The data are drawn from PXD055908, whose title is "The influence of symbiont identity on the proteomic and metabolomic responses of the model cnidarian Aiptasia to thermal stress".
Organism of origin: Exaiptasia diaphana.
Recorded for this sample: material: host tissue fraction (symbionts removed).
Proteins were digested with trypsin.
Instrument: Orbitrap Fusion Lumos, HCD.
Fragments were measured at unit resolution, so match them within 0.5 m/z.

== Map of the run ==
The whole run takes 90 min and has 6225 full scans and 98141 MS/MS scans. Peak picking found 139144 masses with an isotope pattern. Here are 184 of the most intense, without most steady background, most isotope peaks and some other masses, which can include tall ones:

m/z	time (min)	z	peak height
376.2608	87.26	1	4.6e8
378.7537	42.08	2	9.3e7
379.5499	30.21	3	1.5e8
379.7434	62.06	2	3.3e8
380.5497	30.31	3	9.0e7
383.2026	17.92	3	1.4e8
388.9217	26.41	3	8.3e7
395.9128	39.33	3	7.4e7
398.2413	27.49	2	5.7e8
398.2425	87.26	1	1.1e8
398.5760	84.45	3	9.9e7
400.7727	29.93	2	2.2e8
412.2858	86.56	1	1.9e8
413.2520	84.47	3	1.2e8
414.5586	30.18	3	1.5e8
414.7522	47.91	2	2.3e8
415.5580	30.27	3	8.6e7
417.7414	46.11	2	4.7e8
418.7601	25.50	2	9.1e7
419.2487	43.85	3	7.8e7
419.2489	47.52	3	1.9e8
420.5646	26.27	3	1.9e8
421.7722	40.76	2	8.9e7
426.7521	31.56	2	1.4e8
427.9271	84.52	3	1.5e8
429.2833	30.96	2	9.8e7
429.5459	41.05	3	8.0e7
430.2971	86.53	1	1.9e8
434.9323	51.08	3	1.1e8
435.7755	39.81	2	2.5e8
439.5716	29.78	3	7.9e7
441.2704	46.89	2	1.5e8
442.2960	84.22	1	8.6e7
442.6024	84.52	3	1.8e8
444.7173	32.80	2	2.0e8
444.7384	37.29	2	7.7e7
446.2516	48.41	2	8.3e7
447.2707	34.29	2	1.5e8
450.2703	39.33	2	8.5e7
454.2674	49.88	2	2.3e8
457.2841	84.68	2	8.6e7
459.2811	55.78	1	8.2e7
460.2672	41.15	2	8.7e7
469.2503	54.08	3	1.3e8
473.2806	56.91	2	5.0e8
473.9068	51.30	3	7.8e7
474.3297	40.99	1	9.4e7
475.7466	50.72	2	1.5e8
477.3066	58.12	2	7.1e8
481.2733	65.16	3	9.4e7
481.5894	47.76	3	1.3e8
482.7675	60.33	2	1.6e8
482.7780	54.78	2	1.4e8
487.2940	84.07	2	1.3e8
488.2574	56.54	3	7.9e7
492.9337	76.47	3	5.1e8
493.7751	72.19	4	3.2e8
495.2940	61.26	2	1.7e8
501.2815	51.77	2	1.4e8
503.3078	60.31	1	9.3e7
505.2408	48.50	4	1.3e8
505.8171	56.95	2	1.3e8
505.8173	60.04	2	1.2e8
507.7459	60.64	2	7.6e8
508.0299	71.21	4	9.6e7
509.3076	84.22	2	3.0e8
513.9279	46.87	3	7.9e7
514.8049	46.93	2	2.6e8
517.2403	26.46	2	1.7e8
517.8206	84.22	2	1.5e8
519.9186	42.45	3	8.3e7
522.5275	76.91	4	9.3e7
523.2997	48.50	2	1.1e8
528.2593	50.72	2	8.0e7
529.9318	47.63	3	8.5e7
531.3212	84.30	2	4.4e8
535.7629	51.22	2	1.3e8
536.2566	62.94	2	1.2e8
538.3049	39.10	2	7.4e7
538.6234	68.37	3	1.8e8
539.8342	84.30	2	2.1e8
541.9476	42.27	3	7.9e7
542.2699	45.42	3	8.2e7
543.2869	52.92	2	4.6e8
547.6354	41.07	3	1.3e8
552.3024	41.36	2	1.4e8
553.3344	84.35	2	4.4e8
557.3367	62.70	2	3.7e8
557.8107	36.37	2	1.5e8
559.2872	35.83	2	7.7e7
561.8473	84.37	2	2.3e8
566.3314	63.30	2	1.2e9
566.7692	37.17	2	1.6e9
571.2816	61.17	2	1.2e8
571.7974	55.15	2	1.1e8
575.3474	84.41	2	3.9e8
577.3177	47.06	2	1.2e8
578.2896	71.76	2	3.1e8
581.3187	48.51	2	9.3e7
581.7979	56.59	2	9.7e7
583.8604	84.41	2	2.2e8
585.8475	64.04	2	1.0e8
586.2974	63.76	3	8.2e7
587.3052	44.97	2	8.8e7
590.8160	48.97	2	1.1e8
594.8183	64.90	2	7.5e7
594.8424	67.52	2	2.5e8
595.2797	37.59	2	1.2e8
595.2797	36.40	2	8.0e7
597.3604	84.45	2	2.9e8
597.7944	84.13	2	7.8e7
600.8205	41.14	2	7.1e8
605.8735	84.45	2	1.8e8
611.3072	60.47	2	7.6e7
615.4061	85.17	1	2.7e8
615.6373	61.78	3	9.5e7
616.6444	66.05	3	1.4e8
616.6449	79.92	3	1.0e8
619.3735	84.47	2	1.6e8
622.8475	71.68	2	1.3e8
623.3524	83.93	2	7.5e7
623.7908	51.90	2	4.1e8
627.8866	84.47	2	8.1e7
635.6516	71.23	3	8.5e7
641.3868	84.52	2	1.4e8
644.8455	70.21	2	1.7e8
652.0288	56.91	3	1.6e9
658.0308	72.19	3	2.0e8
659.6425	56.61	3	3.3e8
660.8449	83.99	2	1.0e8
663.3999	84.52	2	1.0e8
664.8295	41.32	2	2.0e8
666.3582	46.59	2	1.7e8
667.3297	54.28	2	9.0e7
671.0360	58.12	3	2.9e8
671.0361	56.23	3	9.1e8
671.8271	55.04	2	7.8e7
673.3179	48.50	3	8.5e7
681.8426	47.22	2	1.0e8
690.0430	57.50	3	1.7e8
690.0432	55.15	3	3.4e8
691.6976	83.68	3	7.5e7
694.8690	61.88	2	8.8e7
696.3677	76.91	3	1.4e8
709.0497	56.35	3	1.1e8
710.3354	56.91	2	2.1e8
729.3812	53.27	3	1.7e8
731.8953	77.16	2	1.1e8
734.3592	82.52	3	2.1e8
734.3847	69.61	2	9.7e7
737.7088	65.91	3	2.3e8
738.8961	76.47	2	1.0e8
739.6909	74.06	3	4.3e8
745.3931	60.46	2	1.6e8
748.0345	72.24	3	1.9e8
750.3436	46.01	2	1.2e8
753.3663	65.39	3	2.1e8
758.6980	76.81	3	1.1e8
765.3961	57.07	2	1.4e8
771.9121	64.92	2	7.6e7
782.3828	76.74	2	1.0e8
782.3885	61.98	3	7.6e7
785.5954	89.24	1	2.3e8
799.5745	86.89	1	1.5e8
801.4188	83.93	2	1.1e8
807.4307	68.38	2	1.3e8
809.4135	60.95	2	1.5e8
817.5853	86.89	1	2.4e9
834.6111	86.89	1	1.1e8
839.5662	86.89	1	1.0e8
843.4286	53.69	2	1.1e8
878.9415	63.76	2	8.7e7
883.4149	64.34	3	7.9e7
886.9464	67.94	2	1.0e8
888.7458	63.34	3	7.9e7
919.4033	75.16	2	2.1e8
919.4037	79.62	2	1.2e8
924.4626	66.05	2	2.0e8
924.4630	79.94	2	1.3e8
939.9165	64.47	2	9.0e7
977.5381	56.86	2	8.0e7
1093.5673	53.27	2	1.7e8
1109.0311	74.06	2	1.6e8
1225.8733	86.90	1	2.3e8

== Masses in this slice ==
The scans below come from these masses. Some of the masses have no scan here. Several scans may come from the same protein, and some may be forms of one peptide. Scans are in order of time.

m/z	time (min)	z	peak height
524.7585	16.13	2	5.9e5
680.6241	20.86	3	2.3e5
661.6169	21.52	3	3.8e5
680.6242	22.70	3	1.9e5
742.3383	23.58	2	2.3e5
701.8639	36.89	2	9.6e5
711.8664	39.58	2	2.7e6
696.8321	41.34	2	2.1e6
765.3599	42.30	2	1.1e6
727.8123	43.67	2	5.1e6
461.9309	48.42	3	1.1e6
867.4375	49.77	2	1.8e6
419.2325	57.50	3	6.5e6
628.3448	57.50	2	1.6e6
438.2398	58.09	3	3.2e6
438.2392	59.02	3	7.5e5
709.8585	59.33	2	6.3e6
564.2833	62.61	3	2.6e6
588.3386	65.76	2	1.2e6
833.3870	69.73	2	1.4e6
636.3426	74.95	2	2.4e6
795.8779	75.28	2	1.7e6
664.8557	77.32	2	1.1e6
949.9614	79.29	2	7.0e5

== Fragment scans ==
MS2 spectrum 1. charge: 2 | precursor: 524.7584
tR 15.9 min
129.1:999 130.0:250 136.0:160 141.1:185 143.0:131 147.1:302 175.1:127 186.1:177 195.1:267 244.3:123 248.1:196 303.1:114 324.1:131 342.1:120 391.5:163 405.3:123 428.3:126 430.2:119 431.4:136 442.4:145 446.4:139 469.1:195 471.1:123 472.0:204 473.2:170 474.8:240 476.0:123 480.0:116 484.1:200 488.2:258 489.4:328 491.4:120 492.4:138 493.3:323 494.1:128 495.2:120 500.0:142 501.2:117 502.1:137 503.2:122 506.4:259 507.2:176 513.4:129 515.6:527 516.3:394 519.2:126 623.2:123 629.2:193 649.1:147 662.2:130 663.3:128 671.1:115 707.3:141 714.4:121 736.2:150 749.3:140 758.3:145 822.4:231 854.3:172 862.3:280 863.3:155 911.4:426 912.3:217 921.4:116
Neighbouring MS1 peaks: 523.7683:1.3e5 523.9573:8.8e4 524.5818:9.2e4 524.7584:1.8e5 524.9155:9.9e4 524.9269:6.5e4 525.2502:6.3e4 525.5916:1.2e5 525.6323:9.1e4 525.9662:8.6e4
Best candidate: HGFSAEATTK
Probability: 99%
Protein: Calponin-homology (CH) domain-containing protein (A0A913Y7K3)
Identified fragments: [(129.1, "y1-H2O"), (515.6, "parent-H2O²⁺"), (911.4, "y9"), (147.1, "y1"), (195.1, "b2"), (912.3, "y9 isotope"), (248.1, "y2"), (629.2, "b6"), (854.3, "y8"), (707.3, "y7"), (324.1, "b3-H2O"), (342.1, "b3")]

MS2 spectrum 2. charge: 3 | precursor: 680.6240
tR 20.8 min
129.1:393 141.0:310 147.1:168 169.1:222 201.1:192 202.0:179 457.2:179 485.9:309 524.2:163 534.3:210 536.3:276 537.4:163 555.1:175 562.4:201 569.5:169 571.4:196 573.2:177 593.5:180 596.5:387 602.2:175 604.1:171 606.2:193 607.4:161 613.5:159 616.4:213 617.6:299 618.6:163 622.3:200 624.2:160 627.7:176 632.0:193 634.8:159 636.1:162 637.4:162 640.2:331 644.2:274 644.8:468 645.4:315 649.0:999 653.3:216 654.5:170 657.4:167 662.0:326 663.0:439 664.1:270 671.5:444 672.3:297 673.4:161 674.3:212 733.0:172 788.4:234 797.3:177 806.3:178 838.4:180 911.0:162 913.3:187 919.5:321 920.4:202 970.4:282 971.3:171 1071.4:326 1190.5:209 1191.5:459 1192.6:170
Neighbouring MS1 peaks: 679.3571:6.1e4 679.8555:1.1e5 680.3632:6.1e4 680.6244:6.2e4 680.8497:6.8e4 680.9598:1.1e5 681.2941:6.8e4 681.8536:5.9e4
Best candidate: NSGSTETEYTGPSGDH(cam)TSR
Probability: 25%
Also possible: NSGSTETEYTGPSGD(cam)HTSR (10%)
Protein: Metalloendopeptidase (A0A913Y2P2), if the peptide is right
Identified fragments (top candidate): [(1071.4, "y10"), (485.9, "y9²⁺"), (617.6, "y11²⁺"), (970.4, "y9"), (788.4, "y14-H2O²⁺ or b8-H2O"), (913.3, "y8"), (457.2, "y8²⁺"), (806.3, "b8"), (797.3, "y14²⁺"), (555.1, "b11-H2O²⁺"), (733.0, "y13²⁺"), (971.3, "y9 isotope")]

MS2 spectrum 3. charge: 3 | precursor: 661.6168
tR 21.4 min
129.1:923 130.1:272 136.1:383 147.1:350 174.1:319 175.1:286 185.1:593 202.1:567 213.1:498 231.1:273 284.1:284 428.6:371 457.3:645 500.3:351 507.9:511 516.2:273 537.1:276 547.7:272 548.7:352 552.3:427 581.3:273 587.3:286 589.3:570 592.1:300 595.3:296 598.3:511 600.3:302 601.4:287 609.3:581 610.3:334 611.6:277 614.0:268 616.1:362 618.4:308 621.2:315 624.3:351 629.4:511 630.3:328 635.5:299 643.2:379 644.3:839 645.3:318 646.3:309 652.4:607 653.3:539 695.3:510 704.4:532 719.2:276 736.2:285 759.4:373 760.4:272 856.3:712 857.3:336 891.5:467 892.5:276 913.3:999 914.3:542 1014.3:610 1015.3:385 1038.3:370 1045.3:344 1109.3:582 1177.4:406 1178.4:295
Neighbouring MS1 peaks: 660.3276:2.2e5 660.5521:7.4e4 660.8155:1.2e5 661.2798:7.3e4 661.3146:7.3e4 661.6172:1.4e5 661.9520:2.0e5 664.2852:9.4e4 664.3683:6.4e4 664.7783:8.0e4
Best candidate: NSGSTETEYTGPSGDHTSR
Probability: 99%
Protein: Metalloendopeptidase (A0A913Y2P2)
Identified fragments: [(913.3, "y9"), (856.3, "y8"), (457.3, "y9²⁺"), (1014.3, "y10"), (589.3, "y11²⁺"), (202.1, "b2"), (914.3, "y9 isotope"), (704.4, "y13²⁺"), (507.9, "y10²⁺"), (891.5, "y17²⁺"), (1177.4, "y11"), (1015.3, "y10 isotope"), (136.1, "Imm-Y"), (759.4, "y7"), (500.3, "y4"), (857.3, "y8 isotope"), (174.1, "a2"), (1178.4, "y11 isotope"), (231.1, "a3")]

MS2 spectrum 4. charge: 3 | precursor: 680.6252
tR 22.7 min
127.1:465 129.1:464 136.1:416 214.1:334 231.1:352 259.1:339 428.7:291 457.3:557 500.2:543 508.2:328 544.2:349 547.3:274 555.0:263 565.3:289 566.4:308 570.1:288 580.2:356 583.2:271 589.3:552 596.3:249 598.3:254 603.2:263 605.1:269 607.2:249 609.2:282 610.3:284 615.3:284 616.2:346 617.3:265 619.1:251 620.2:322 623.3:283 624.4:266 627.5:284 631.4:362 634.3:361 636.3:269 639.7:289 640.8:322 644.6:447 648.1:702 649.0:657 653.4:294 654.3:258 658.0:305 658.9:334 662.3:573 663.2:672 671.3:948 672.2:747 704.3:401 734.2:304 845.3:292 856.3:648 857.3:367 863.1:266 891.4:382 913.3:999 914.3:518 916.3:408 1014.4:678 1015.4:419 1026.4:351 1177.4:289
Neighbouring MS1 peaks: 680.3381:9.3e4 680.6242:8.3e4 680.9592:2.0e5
Best candidate: (cam)-NSGSTETEYTGPSGDHTSR
Probability: 35%
Also possible: NSGSTE(cam)TEYTGPSGDHTSR (20%)
Protein: Metalloendopeptidase (A0A913Y2P2), if the peptide is right
Identified fragments (top candidate): [(913.3, "y9"), (672.2, "y6"), (1014.4, "y10"), (856.3, "y8"), (457.3, "y9²⁺"), (589.3, "y11²⁺"), (500.2, "y4"), (914.3, "y9 isotope"), (1015.4, "y10 isotope"), (136.1, "Imm-Y"), (704.3, "y13²⁺ or b14-H2O²⁺"), (891.4, "y17²⁺"), (857.3, "y8 isotope"), (231.1, "a2"), (1026.4, "b9"), (259.1, "b2"), (508.2, "y10²⁺"), (734.2, "b7"), (845.3, "b8-H2O"), (428.7, "y8²⁺"), (1177.4, "y11"), (615.3, "y5"), (605.1, "a6"), (863.1, "y16²⁺ or b8"), (555.0, "b10-H2O²⁺")]

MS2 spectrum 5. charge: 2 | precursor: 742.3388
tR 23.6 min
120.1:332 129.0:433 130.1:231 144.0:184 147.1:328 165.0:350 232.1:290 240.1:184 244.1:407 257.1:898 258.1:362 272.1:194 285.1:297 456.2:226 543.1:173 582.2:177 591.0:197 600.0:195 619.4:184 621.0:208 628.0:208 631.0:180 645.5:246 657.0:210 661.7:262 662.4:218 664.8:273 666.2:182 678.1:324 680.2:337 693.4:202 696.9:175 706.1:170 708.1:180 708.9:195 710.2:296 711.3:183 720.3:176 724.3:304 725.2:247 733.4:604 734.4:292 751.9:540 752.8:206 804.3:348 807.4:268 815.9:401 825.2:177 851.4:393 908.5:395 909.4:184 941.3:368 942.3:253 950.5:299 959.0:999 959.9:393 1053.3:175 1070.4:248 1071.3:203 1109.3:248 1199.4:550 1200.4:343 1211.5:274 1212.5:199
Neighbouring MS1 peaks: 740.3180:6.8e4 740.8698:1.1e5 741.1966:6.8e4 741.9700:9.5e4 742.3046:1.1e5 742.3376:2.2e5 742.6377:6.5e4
Best candidate: (cam)-NIEEHANEDVEK
Probability: 85%
Protein: Ras-related protein Rab-10 (A0A913XR21)
Identified fragments: [(257.1, "a2"), (1199.4, "y10"), (129.0, "y1-H2O"), (941.3, "y8"), (804.3, "y7"), (1200.4, "y10 isotope"), (680.2, "b5"), (147.1, "y1"), (285.1, "b2"), (942.3, "y8 isotope"), (1070.4, "y9"), (1109.3, "b9"), (657.0, "y11²⁺"), (1071.3, "y9 isotope"), (144.0, "a1"), (543.1, "b4")]

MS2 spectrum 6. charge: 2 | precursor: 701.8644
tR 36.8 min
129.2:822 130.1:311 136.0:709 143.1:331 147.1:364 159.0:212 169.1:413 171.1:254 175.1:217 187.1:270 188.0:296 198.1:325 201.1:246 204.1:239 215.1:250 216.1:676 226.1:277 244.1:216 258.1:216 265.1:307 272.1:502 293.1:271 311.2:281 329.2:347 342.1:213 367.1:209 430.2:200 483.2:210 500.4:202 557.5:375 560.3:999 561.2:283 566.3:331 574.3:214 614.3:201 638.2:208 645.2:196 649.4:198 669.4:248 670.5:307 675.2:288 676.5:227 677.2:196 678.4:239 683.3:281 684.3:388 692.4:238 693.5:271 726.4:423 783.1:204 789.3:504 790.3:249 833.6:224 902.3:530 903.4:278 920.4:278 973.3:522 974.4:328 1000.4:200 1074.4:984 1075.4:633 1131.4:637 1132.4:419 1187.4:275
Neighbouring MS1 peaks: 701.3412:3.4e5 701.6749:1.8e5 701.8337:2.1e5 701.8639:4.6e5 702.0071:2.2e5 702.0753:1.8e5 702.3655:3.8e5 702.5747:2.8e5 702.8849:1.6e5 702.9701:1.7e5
Best candidate: NTITAINDPTNTK
Probability: 99%
Protein: Metalloendopeptidase (A0A913Y2P2)
Identified fragments: [(560.3, "y5"), (1074.4, "y10"), (216.1, "b2"), (1075.4, "y10 isotope"), (902.3, "y8"), (973.3, "y9"), (789.3, "y7"), (147.1, "y1"), (329.2, "b3"), (974.4, "y9 isotope"), (198.1, "b2-H2O"), (188.0, "a2"), (675.2, "y6"), (561.2, "y5 isotope"), (311.2, "b3-H2O"), (903.4, "y8 isotope"), (1187.4, "y11"), (790.3, "y7 isotope"), (483.2, "b5-H2O"), (614.3, "b6"), (430.2, "b4")]

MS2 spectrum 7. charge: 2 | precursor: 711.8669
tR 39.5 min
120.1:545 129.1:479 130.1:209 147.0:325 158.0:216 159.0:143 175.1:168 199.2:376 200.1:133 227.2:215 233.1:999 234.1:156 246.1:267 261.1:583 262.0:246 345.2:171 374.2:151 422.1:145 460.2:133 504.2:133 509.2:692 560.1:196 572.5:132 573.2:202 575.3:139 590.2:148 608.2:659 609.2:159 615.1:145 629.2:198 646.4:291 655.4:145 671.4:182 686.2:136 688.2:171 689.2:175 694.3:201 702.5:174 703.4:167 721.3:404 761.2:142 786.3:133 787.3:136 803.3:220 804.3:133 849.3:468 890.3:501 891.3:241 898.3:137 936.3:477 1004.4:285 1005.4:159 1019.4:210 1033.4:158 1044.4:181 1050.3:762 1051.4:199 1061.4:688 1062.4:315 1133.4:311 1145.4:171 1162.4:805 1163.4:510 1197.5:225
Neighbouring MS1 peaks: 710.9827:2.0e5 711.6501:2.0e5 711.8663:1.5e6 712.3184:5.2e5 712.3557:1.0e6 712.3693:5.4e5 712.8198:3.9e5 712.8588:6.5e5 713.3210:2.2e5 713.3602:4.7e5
Best candidate: LFTGNSDQNTVVK
Probability: 99%
Protein: Metalloendopeptidase (A0A913Y2P2)
Identified fragments: [(233.1, "a2"), (1162.4, "y11"), (1061.4, "y10"), (261.1, "b2"), (120.1, "Imm-F"), (1163.4, "y11 isotope"), (890.3, "y8"), (129.1, "y1-H2O"), (147.0, "y1"), (1062.4, "y10 isotope"), (1004.4, "y9"), (246.1, "y2"), (891.3, "y8 isotope"), (803.3, "y7"), (560.1, "y5"), (688.2, "y6"), (345.2, "y3"), (1005.4, "y9 isotope"), (655.4, "y12²⁺"), (804.3, "y7 isotope"), (786.3, "y7-NH3")]

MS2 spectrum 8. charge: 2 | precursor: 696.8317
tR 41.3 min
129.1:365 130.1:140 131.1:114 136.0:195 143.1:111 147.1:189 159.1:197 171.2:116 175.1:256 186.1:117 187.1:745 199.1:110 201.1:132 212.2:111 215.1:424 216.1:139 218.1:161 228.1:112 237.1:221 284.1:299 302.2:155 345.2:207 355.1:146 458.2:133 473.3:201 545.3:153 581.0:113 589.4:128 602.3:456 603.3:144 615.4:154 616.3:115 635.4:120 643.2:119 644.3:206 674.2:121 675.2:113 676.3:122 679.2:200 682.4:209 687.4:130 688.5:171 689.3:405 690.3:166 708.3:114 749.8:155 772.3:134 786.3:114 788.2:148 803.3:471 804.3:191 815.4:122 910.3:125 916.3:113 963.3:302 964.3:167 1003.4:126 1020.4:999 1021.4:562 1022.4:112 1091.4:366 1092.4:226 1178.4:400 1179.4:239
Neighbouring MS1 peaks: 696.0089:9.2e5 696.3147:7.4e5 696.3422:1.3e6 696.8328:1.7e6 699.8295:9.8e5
Best candidate: DVSAGC(cam)NSGSLGIR
Probability: 99%
Protein: ShKT domain-containing protein (A0A913XSI0)
Identified fragments: [(1020.4, "y10"), (187.1, "a2"), (1021.4, "y10 isotope"), (803.3, "y8"), (602.3, "y6"), (215.1, "b2"), (689.3, "y7"), (1178.4, "y12"), (1091.4, "y11"), (963.3, "y9"), (175.1, "y1"), (1179.4, "y12 isotope"), (1092.4, "y11 isotope"), (345.2, "y3 or y7²⁺"), (804.3, "y8 isotope"), (964.3, "y9 isotope"), (690.3, "y7 isotope"), (302.2, "b3"), (545.3, "y5"), (355.1, "b4-H2O"), (603.3, "y6 isotope"), (458.2, "y4"), (1003.4, "y10-NH3"), (786.3, "y8-NH3")]

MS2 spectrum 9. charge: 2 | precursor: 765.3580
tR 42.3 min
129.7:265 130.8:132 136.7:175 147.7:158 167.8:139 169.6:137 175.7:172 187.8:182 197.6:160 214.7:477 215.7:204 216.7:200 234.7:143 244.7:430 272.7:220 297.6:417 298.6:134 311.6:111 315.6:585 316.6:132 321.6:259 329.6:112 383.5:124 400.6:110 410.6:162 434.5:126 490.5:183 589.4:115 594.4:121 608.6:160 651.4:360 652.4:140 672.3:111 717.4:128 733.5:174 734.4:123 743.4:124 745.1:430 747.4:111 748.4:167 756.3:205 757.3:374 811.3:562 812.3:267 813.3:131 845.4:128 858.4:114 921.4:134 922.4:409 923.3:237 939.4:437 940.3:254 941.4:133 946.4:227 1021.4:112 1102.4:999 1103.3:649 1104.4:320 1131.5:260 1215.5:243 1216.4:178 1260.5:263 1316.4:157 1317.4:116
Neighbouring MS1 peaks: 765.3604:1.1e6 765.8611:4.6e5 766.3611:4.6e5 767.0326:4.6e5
Best candidate: VNTLYQC(cam)GC(cam)LSSK
Probability: 99%
Protein: Metalloendopeptidase (A0A913Y2P2)
Identified fragments: [(1102.4, "y9"), (1103.3, "y9 isotope"), (811.3, "y7"), (939.4, "y8"), (757.3, "parent-NH3²⁺"), (651.4, "y6"), (812.3, "y7 isotope"), (940.3, "y8 isotope"), (1215.5, "y10"), (756.3, "parent-H2O²⁺"), (1216.4, "y10 isotope"), (608.6, "y10²⁺"), (1316.4, "y11"), (652.4, "y6 isotope"), (921.4, "y8-H2O"), (434.5, "y4"), (594.4, "y5"), (1317.4, "y11 isotope")]

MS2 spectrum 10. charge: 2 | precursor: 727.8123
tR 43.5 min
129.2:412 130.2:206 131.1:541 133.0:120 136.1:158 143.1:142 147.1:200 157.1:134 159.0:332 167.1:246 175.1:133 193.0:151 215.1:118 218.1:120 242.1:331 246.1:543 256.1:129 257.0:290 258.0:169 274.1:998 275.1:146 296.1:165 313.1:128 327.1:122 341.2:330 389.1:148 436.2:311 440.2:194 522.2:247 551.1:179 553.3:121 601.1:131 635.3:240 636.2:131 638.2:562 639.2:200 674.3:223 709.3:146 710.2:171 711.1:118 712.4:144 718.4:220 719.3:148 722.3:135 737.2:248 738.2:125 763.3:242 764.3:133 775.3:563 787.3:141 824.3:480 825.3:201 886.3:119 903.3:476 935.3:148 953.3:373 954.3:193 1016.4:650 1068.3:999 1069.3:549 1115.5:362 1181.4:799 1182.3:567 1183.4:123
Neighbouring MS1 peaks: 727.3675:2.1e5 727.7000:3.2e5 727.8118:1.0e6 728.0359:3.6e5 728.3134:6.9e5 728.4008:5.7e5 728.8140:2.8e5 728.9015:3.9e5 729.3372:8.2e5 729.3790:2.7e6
Best candidate: LC(cam)IDESVSDC(cam)EK
Probability: 99%
Protein: ShKT domain-containing protein (A0A913XSI0)
Identified fragments: [(1068.3, "y9"), (274.1, "b2"), (1181.4, "y10"), (1182.3, "y10 isotope"), (638.2, "y5"), (1069.3, "y9 isotope"), (246.1, "a2"), (824.3, "y7"), (953.3, "y8"), (436.2, "y3"), (737.2, "y6"), (718.4, "b6"), (825.3, "y7 isotope"), (147.1, "y1"), (639.2, "y5 isotope"), (954.3, "y8 isotope"), (551.1, "y4"), (935.3, "y8-H2O"), (738.2, "y6 isotope"), (886.3, "b8-H2O")]

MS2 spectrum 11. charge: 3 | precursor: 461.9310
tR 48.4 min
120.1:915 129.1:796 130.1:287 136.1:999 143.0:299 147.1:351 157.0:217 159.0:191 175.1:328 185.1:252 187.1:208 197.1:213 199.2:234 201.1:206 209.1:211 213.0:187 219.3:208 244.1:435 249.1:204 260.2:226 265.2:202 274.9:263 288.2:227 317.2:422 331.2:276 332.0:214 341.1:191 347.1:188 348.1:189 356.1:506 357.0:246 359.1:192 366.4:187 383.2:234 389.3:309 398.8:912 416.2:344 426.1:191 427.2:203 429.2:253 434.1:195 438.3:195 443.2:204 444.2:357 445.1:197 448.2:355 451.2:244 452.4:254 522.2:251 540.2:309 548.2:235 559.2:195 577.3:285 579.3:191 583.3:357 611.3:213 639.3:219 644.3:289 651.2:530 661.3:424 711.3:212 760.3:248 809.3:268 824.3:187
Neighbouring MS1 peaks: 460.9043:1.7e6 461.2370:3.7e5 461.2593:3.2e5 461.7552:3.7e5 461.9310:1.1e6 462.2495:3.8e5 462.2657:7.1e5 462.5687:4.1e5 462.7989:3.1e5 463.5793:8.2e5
Best candidate: AFHALAEDILRK
Probability: 99%
Protein: Ras-related protein Rab-10 (A0A913XR21)
Identified fragments: [(120.1, "Imm-F"), (129.1, "y1-H2O"), (356.1, "b3"), (583.3, "y10²⁺"), (147.1, "y1"), (416.2, "y3"), (389.3, "y10³⁺"), (540.2, "b5"), (644.3, "y5"), (522.2, "b5-H2O"), (611.3, "b6"), (427.2, "b4"), (265.2, "y4²⁺")]

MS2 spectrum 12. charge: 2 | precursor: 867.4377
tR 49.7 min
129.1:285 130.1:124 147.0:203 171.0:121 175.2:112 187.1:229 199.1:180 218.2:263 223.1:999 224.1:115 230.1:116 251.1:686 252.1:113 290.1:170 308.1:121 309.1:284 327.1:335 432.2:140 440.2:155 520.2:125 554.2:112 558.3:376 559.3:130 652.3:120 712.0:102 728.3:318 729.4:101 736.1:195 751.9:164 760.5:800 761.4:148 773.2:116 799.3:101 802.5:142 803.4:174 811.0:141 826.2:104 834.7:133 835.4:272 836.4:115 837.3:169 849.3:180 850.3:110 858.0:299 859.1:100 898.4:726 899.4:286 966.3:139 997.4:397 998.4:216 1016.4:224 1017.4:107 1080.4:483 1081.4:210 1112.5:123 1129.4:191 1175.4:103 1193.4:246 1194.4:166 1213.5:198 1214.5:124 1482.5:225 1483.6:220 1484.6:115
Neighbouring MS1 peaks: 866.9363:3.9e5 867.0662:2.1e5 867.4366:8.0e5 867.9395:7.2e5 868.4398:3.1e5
Best candidate: LTPTQLNEM(ox)EETIAK
Probability: 99%
Protein: Dynein light intermediate chain (A0A913XXY4)
Identified fragments: [(760.5, "y13²⁺"), (1080.4, "y9"), (129.1, "y1-H2O"), (218.2, "y2"), (1193.4, "y10"), (187.1, "a2"), (1081.4, "y9 isotope"), (147.0, "y1"), (837.3, "y7"), (1194.4, "y10 isotope"), (811.0, "y14²⁺"), (432.2, "y4"), (966.3, "y8"), (712.0, "y12²⁺")]

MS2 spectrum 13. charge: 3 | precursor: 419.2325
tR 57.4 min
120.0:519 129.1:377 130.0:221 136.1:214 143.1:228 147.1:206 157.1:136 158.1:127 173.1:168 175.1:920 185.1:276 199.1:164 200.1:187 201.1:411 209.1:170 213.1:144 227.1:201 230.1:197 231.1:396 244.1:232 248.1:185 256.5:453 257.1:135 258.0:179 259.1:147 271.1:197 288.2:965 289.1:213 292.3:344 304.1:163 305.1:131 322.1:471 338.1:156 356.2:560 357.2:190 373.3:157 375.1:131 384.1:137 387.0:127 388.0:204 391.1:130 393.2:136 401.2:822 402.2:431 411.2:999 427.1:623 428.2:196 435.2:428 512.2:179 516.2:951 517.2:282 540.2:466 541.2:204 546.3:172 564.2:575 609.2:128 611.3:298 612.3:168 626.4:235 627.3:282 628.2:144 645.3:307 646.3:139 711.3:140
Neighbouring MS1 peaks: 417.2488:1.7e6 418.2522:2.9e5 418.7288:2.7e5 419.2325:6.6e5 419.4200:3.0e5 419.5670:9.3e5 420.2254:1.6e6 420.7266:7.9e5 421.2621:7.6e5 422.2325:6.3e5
Against scan 11, the neutral mass is about 128.10 Da lighter. The peaks in common include scan 11's b3, b4, b5 and b6. Moved by the same mass: that scan's y3 to 288.2 (y2 here), y5 to 516.2 (y4 here).
Best candidate: AFHALAEDILR
Probability: 99%
Protein: Ras-related protein Rab-10 (A0A913XR21)
Identified fragments: [(288.2, "y2"), (516.2, "y4"), (175.1, "y1"), (401.2, "y3"), (427.1, "b4"), (356.2, "b3"), (120.0, "Imm-F"), (540.2, "b5"), (201.1, "y3²⁺ or b2-H2O"), (645.3, "y5"), (611.3, "b6"), (517.2, "y4 isotope"), (271.1, "y2-NH3 or b5²⁺"), (357.2, "b3 isotope"), (338.1, "b3-H2O"), (646.3, "y5 isotope")]

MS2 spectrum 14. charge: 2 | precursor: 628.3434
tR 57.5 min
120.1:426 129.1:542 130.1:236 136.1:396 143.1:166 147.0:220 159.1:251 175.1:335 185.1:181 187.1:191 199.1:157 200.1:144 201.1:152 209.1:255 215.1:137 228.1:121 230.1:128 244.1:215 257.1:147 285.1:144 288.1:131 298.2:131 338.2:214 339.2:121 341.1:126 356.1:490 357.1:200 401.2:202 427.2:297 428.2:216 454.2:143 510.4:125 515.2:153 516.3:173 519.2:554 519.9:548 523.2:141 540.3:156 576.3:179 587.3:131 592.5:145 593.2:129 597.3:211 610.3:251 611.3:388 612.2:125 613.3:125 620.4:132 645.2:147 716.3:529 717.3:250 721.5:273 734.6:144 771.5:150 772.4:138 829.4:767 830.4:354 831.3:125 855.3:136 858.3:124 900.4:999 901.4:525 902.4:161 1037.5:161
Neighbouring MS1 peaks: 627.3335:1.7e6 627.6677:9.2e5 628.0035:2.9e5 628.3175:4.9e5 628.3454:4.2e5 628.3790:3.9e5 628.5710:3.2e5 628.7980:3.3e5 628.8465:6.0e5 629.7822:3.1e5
The same neutral mass as scan 13, in a different charge state and at about the same time. The peaks in common include that scan's b4, b5, b6, y1, y2, y3, y4 and y5.
Best candidate: AFHALAEDILR
Probability: 99%
Protein: Ras-related protein Rab-10 (A0A913XR21)
Identified fragments: [(900.4, "y8"), (829.4, "y7"), (519.2, "y9²⁺"), (716.3, "y6"), (901.4, "y8 isotope"), (356.1, "b3"), (120.1, "Imm-F"), (611.3, "b6"), (830.4, "y7 isotope"), (175.1, "y1"), (427.2, "b4"), (717.3, "y6 isotope"), (338.2, "b3-H2O"), (401.2, "y3"), (516.3, "y4"), (1037.5, "y9"), (540.3, "b5"), (201.1, "b2-H2O"), (645.2, "y5"), (855.3, "b8"), (288.1, "y2"), (593.2, "b6-H2O"), (612.2, "b6 isotope")]

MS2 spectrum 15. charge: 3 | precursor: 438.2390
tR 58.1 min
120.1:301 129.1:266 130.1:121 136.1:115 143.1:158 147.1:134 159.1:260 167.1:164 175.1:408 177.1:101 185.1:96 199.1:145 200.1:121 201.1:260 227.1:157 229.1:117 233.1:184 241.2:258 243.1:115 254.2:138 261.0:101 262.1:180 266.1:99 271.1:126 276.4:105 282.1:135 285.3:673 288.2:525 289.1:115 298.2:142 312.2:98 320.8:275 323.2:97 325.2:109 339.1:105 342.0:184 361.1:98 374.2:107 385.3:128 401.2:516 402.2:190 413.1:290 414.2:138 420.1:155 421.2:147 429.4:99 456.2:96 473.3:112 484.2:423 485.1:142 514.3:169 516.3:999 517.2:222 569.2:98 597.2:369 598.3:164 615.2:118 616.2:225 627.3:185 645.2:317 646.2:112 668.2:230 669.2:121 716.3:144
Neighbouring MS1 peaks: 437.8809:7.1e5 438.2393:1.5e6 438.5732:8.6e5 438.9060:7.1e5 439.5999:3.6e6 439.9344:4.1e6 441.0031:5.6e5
Against scan 13, this peptide measures about 57.02 Da heavier. Shared peaks include that scan's y1, y2, y3, y4 and y5. Shifted by that mass: that scan's b3 to 413.1, b4 to 484.2, b5 to 597.2, b6 to 668.2.
Best candidate: (cam)-AFHALAEDILR
Probability: 80%
Also possible: AFH(cam)ALAEDILR (10%)
Protein: Ras-related protein Rab-10 (A0A913XR21)
Identified fragments (top candidate): [(516.3, "y4"), (288.2, "y2"), (401.2, "y3"), (484.2, "b4"), (175.1, "y1"), (597.2, "b5"), (645.2, "y5"), (120.1, "Imm-F"), (413.1, "b3"), (129.1, "b1"), (668.2, "b6"), (517.2, "y4 isotope"), (402.2, "y3 isotope"), (598.3, "b5 isotope"), (716.3, "y6"), (485.1, "b4 isotope"), (271.1, "y2-NH3"), (669.2, "b6 isotope"), (646.2, "y5 isotope"), (323.2, "y5²⁺")]

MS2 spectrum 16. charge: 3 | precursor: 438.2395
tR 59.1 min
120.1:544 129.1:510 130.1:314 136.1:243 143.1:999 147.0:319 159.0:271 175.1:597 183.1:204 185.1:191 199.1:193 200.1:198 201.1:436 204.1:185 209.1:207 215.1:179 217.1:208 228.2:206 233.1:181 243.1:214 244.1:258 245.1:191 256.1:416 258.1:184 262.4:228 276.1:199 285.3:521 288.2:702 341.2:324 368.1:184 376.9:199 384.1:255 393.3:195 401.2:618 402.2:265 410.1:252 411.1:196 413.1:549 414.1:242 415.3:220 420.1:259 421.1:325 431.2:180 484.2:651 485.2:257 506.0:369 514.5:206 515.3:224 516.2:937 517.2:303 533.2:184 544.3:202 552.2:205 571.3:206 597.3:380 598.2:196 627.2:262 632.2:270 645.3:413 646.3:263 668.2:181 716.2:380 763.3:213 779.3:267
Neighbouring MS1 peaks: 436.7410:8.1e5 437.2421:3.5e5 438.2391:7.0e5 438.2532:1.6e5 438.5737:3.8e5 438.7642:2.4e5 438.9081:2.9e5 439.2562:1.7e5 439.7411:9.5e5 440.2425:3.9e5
Relative to scan 13, this peptide measures about 57.02 Da heavier. The peaks in common include scan 13's y1, y2, y3, y4 and y5. Moved by the same mass: scan 13's b3 to 413.1, b4 to 484.2, b5 to 597.3, b6 to 668.2.
Best candidate: (cam)-AFHALAEDILR
Probability: 80%
Also possible: AFH(cam)ALAEDILR (10%)
Protein: Ras-related protein Rab-10 (A0A913XR21)
Identified fragments (top candidate): [(516.2, "y4"), (288.2, "y2"), (484.2, "b4"), (401.2, "y3"), (175.1, "y1"), (413.1, "b3"), (120.1, "Imm-F"), (129.1, "b1"), (201.1, "y3²⁺"), (645.3, "y5"), (716.2, "y6"), (597.3, "b5"), (517.2, "y4 isotope"), (779.3, "b7-H2O"), (485.2, "b4 isotope"), (276.1, "b2"), (598.2, "b5 isotope"), (668.2, "b6")]

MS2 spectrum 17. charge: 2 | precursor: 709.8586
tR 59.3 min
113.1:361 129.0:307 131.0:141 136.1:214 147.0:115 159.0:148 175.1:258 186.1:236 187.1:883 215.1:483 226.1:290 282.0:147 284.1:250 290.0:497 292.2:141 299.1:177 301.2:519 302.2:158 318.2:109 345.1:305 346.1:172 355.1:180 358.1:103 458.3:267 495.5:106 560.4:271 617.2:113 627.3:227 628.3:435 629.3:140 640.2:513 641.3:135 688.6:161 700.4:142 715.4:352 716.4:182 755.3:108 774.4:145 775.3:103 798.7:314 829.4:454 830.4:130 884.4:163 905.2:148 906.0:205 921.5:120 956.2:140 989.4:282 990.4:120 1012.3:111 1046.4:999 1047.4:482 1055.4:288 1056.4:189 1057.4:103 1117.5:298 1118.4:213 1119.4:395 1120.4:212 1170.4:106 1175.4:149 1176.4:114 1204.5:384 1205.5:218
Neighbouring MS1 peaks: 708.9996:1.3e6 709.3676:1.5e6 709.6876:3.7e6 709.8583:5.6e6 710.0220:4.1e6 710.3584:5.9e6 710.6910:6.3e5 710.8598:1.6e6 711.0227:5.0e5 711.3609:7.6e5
Best candidate: DVSAGC(cam)NSGLLGIR
Probability: 99%
Protein: a variant or close relative of ShKT domain-containing protein (A0A913XSI0)
Identified fragments: [(1046.4, "y10"), (187.1, "a2"), (215.1, "b2"), (1047.4, "y10 isotope"), (829.4, "y8"), (628.3, "y6"), (1204.5, "y12"), (715.4, "y7"), (345.1, "y3"), (1117.5, "y11"), (989.4, "y9"), (458.3, "y4"), (175.1, "y1"), (1205.5, "y12 isotope"), (1118.4, "y11 isotope"), (716.4, "y7 isotope"), (355.1, "b4-H2O"), (629.3, "y6 isotope"), (830.4, "y8 isotope"), (990.4, "y9 isotope"), (358.1, "y7²⁺")]

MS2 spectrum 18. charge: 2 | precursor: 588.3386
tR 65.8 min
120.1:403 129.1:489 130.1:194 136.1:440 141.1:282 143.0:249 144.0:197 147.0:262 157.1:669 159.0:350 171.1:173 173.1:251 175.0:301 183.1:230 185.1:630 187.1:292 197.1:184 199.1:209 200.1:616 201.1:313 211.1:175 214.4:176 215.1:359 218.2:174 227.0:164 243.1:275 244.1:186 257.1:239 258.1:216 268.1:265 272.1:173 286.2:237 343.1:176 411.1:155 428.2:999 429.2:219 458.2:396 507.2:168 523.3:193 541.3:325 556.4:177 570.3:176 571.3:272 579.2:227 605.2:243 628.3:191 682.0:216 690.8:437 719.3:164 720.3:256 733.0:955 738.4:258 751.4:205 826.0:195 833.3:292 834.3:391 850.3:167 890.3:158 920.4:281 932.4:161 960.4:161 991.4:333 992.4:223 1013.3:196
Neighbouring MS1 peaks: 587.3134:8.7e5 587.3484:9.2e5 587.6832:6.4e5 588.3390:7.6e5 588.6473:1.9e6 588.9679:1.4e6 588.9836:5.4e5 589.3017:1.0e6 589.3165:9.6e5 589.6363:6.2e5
Best candidate: LAASIDFPLTK
Probability: 99%
Protein: CAAX prenyl protease (A0A913XZC7)
Identified fragments: [(157.1, "a2"), (185.1, "b2"), (129.1, "y1-H2O"), (120.1, "Imm-F"), (458.2, "y4"), (991.4, "y9"), (833.3, "y7"), (920.4, "y8"), (571.3, "b6"), (147.0, "y1"), (720.3, "y6"), (605.2, "y5"), (579.2, "parent-H2O²⁺"), (992.4, "y9 isotope"), (343.1, "b4")]

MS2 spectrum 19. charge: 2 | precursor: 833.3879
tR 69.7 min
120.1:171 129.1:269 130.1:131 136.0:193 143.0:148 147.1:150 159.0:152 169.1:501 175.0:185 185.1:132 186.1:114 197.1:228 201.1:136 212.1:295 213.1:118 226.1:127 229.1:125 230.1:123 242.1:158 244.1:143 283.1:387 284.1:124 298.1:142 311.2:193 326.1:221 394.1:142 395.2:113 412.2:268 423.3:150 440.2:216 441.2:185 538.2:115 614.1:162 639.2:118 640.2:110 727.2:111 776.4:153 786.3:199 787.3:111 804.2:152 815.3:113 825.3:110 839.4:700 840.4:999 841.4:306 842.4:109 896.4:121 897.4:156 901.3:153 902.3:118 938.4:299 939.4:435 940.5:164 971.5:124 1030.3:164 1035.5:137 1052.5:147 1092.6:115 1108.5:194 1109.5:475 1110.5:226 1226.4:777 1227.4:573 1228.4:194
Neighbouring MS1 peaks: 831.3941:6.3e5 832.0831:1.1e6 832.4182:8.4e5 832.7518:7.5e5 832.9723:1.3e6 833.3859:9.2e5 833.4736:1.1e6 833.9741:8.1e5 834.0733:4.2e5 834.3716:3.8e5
Best candidate: GGPVEPVEDFTDFEK
Probability: 99%
Protein: Metalloendopeptidase (A0A913Y2P2)
Identified fragments: [(1226.4, "y10"), (1227.4, "y10 isotope"), (283.1, "a4"), (212.1, "b3"), (129.1, "y1-H2O"), (412.2, "a5"), (440.2, "b5"), (786.3, "y6"), (311.2, "b4"), (120.1, "Imm-F"), (1030.3, "y8"), (901.3, "y7"), (776.4, "y13²⁺"), (423.3, "y3"), (147.1, "y1"), (639.2, "y5"), (538.2, "y4"), (787.3, "y6 isotope")]

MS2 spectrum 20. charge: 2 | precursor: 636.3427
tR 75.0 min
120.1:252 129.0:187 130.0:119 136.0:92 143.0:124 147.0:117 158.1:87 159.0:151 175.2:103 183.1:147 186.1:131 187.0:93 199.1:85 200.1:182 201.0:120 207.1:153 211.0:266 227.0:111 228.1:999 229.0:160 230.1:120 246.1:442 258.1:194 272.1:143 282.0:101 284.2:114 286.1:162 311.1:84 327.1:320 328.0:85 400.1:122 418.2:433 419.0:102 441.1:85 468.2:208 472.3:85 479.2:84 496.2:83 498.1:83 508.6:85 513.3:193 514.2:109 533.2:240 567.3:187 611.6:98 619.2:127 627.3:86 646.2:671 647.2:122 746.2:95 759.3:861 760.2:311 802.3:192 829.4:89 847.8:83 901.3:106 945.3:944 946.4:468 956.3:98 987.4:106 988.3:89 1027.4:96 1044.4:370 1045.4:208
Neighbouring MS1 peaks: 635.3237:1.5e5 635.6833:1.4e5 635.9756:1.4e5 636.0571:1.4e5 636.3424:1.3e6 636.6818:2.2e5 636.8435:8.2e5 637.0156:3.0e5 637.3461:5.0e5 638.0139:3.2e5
Best candidate: LNVWILDGDAR
Probability: 99%
Protein: Dynein light intermediate chain (A0A913XXY4)
Identified fragments: [(228.1, "b2"), (945.3, "y8"), (759.3, "y7"), (646.2, "y6"), (946.4, "y8 isotope"), (246.1, "y2"), (418.2, "y4"), (1044.4, "y9"), (327.1, "b3"), (760.2, "y7 isotope"), (211.0, "b2-NH3"), (533.2, "y5"), (1045.4, "y9 isotope"), (513.3, "b4"), (200.1, "a2"), (159.0, "Imm-W"), (400.1, "y4-H2O"), (647.2, "y6 isotope"), (175.2, "y1"), (419.0, "y4 isotope"), (1027.4, "y9-NH3"), (627.3, "parent-H2O²⁺"), (496.2, "b4-NH3")]

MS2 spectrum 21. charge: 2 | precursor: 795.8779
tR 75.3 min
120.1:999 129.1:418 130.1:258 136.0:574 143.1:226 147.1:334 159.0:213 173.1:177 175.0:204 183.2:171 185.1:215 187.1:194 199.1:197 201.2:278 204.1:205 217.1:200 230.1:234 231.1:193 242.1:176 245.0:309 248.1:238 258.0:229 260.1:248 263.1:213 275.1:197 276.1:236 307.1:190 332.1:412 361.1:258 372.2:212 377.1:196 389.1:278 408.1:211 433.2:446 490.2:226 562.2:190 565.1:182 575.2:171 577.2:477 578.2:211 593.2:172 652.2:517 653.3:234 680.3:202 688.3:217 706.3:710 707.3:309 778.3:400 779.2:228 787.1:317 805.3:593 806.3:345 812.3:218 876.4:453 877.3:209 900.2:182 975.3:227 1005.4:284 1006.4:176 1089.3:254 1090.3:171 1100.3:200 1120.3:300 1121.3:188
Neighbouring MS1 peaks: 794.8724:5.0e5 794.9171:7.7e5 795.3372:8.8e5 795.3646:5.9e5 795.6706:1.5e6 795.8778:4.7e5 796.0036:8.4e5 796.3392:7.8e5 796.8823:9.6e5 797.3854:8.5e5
Best candidate: QFLLNYC(cam)PFTC(cam)K
Probability: 99%
Protein: ShKT domain-containing protein (A0A913XSI0)
Identified fragments: [(120.1, "Imm-F"), (136.0, "Imm-Y"), (652.2, "y5"), (129.1, "y1-H2O"), (147.1, "y1"), (787.1, "parent-H2O²⁺"), (389.1, "b3"), (361.1, "a3"), (1089.3, "y8"), (248.1, "a2"), (276.1, "b2"), (653.3, "y5 isotope"), (258.0, "b2-H2O"), (975.3, "y7"), (812.3, "y6"), (372.2, "b3-NH3"), (408.1, "y3"), (307.1, "y2"), (1090.3, "y8 isotope")]

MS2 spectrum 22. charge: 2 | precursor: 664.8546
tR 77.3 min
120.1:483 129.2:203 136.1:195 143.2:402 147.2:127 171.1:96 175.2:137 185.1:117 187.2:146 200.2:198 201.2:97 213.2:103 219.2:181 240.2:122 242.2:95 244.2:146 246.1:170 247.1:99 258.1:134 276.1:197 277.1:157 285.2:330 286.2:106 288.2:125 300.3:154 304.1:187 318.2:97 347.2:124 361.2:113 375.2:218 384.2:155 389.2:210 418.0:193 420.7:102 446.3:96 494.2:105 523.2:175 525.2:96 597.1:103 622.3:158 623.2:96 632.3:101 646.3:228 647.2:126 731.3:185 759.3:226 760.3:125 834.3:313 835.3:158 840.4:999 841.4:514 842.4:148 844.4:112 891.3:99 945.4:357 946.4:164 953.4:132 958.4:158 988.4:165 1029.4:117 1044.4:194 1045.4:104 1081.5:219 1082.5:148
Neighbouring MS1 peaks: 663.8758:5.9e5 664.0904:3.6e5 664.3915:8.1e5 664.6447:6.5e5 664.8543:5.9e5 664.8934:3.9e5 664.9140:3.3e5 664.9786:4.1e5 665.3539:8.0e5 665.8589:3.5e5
Compared with scan 20, the neutral mass is about 57.02 Da heavier. The peaks in common include scan 20's y1, y2, y4, y6, y7, y8 and y9. Moved by the same mass: scan 20's b2 to 285.2, b3 to 384.2.
Best candidate: (cam)-LNVWILDGDAR
Probability: 90%
Also possible: ADLANIVDQLEK (5%)
Protein: Dynein light intermediate chain (A0A913XXY4)
Identified fragments (top candidate): [(143.2, "a1"), (945.4, "y8"), (285.2, "b2"), (646.3, "y6"), (759.3, "y7"), (1044.4, "y9"), (418.0, "y4"), (246.1, "y2"), (946.4, "y8 isotope"), (384.2, "b3"), (175.2, "y1"), (647.2, "y6 isotope"), (760.3, "y7 isotope"), (361.2, "y3"), (1045.4, "y9 isotope"), (171.1, "b1")]

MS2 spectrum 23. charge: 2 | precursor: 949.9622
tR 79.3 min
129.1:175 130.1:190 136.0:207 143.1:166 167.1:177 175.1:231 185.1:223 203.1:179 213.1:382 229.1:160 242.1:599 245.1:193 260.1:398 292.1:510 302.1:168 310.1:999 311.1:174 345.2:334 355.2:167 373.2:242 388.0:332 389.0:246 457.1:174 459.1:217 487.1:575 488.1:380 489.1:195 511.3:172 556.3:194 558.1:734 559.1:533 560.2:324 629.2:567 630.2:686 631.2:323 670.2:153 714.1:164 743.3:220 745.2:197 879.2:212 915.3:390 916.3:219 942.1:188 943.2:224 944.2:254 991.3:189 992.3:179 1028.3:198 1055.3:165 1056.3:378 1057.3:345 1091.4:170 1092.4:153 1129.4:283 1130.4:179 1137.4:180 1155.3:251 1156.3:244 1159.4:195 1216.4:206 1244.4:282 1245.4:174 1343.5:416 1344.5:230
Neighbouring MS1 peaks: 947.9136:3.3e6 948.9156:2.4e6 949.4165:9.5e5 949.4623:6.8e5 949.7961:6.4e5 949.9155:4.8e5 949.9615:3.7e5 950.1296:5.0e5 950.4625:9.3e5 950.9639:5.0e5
Best candidate: LDNNVVDTLGLDYEYR
Probability: 90%
Protein: Metalloendopeptidase (A0A913Y2P2)
Identified fragments: [(630.2, "y4"), (1343.5, "y11"), (915.3, "y7"), (631.2, "y4 isotope"), (1129.4, "y9"), (1244.4, "y10"), (175.1, "y1"), (1344.5, "y11 isotope"), (916.3, "y7 isotope"), (136.0, "Imm-Y"), (1028.3, "y8"), (745.2, "y5"), (556.3, "b5 or y9-H2O²⁺"), (1137.4, "b11-NH3"), (1130.4, "y9 isotope"), (1245.4, "y10 isotope"), (457.1, "b4"), (229.1, "b2")]

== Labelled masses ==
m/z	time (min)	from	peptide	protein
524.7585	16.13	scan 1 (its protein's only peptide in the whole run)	HGFSAEATTK	Calponin-homology (CH) domain-containing protein (A0A913Y7K3) (rests on one peptide)
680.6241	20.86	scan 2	NSGSTETEYTGPSGDH(cam)TSR (only a guess)	Metalloendopeptidase (A0A913Y2P2), if the peptide is right
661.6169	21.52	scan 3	NSGSTETEYTGPSGDHTSR	Metalloendopeptidase (A0A913Y2P2)
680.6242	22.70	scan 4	(cam)-NSGSTETEYTGPSGDHTSR (only a guess)	Metalloendopeptidase (A0A913Y2P2), if the peptide is right
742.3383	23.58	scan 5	(cam)-NIEEHANEDVEK	Ras-related protein Rab-10 (A0A913XR21)
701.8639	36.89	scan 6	NTITAINDPTNTK	Metalloendopeptidase (A0A913Y2P2)
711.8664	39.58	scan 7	LFTGNSDQNTVVK	Metalloendopeptidase (A0A913Y2P2)
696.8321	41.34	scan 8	DVSAGC(cam)NSGSLGIR	ShKT domain-containing protein (A0A913XSI0)
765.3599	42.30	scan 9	VNTLYQC(cam)GC(cam)LSSK	Metalloendopeptidase (A0A913Y2P2)
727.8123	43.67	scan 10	LC(cam)IDESVSDC(cam)EK	ShKT domain-containing protein (A0A913XSI0)
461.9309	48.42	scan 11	AFHALAEDILRK	Ras-related protein Rab-10 (A0A913XR21)
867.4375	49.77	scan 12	LTPTQLNEM(ox)EETIAK	Dynein light intermediate chain (A0A913XXY4)
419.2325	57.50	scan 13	AFHALAEDILR	Ras-related protein Rab-10 (A0A913XR21)
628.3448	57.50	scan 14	AFHALAEDILR	Ras-related protein Rab-10 (A0A913XR21)
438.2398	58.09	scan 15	(cam)-AFHALAEDILR (site uncertain)	Ras-related protein Rab-10 (A0A913XR21)
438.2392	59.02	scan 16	(cam)-AFHALAEDILR (site uncertain)	Ras-related protein Rab-10 (A0A913XR21)
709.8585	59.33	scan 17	DVSAGC(cam)NSGLLGIR	a variant or close relative of ShKT domain-containing protein (A0A913XSI0)
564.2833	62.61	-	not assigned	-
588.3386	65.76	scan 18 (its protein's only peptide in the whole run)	LAASIDFPLTK	CAAX prenyl protease (A0A913XZC7) (rests on one peptide)
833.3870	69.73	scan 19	GGPVEPVEDFTDFEK	Metalloendopeptidase (A0A913Y2P2)
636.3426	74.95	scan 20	LNVWILDGDAR	Dynein light intermediate chain (A0A913XXY4)
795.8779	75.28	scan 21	QFLLNYC(cam)PFTC(cam)K	ShKT domain-containing protein (A0A913XSI0)
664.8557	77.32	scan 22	(cam)-LNVWILDGDAR	Dynein light intermediate chain (A0A913XXY4)
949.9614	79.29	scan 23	LDNNVVDTLGLDYEYR	Metalloendopeptidase (A0A913Y2P2)

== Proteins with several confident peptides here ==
- Scans 3, 6, 7, 9, 19 and 23: 6 peptides of Metalloendopeptidase (A0A913Y2P2). These scans cover residues 218-233, 249-261, 277-289, 388-400, 736-750 and 770-788 of its 1071 residues. Scans 2 and 4 may belong here too.
- Scans 5, 11, 13, 14, 15 and 16: 3 peptides of Ras-related protein Rab-10 (A0A913XR21). These scans cover residues 106-117 and 162-173 of its 200 residues.
- Scans 8, 10, 17 and 21: 4 peptides of ShKT domain-containing protein (A0A913XSI0) or of its close relatives.
- Scans 12, 20 and 22: 2 peptides of Dynein light intermediate chain (A0A913XXY4). These scans cover residues 84-94 and 145-159 of its 470 residues.